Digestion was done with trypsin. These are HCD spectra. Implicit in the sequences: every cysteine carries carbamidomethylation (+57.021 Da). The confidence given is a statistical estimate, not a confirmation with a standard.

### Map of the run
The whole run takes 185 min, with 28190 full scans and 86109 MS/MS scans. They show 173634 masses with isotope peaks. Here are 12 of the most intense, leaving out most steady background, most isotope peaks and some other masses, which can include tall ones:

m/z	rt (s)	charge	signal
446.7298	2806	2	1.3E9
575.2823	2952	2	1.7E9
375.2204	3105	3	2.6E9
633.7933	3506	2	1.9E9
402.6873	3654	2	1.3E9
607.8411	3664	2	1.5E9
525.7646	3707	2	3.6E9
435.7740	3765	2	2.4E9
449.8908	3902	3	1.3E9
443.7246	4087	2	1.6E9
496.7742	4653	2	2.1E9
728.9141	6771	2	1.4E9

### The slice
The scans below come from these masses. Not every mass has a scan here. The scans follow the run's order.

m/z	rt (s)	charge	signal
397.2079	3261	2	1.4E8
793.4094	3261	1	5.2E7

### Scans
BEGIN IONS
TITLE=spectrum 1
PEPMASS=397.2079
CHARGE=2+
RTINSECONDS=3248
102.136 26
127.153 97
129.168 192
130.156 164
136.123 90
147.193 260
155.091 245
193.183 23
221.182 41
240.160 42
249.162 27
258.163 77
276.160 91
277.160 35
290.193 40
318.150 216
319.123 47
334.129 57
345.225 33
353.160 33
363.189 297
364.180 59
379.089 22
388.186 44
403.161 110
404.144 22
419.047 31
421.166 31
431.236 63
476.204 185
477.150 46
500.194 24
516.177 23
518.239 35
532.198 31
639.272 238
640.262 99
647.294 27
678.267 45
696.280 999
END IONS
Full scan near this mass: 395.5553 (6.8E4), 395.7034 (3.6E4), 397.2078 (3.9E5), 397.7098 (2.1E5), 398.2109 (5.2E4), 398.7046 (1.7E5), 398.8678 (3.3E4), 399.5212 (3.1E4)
Annotation: 276.160: y2 | 363.189: y3 | 318.150: b3 | 431.236: b4 | 277.160: y2 isotope
Sequence: PGYLSEK, probability 0.99

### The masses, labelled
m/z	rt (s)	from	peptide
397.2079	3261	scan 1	PGYLSEK
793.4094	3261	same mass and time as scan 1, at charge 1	PGYLSEK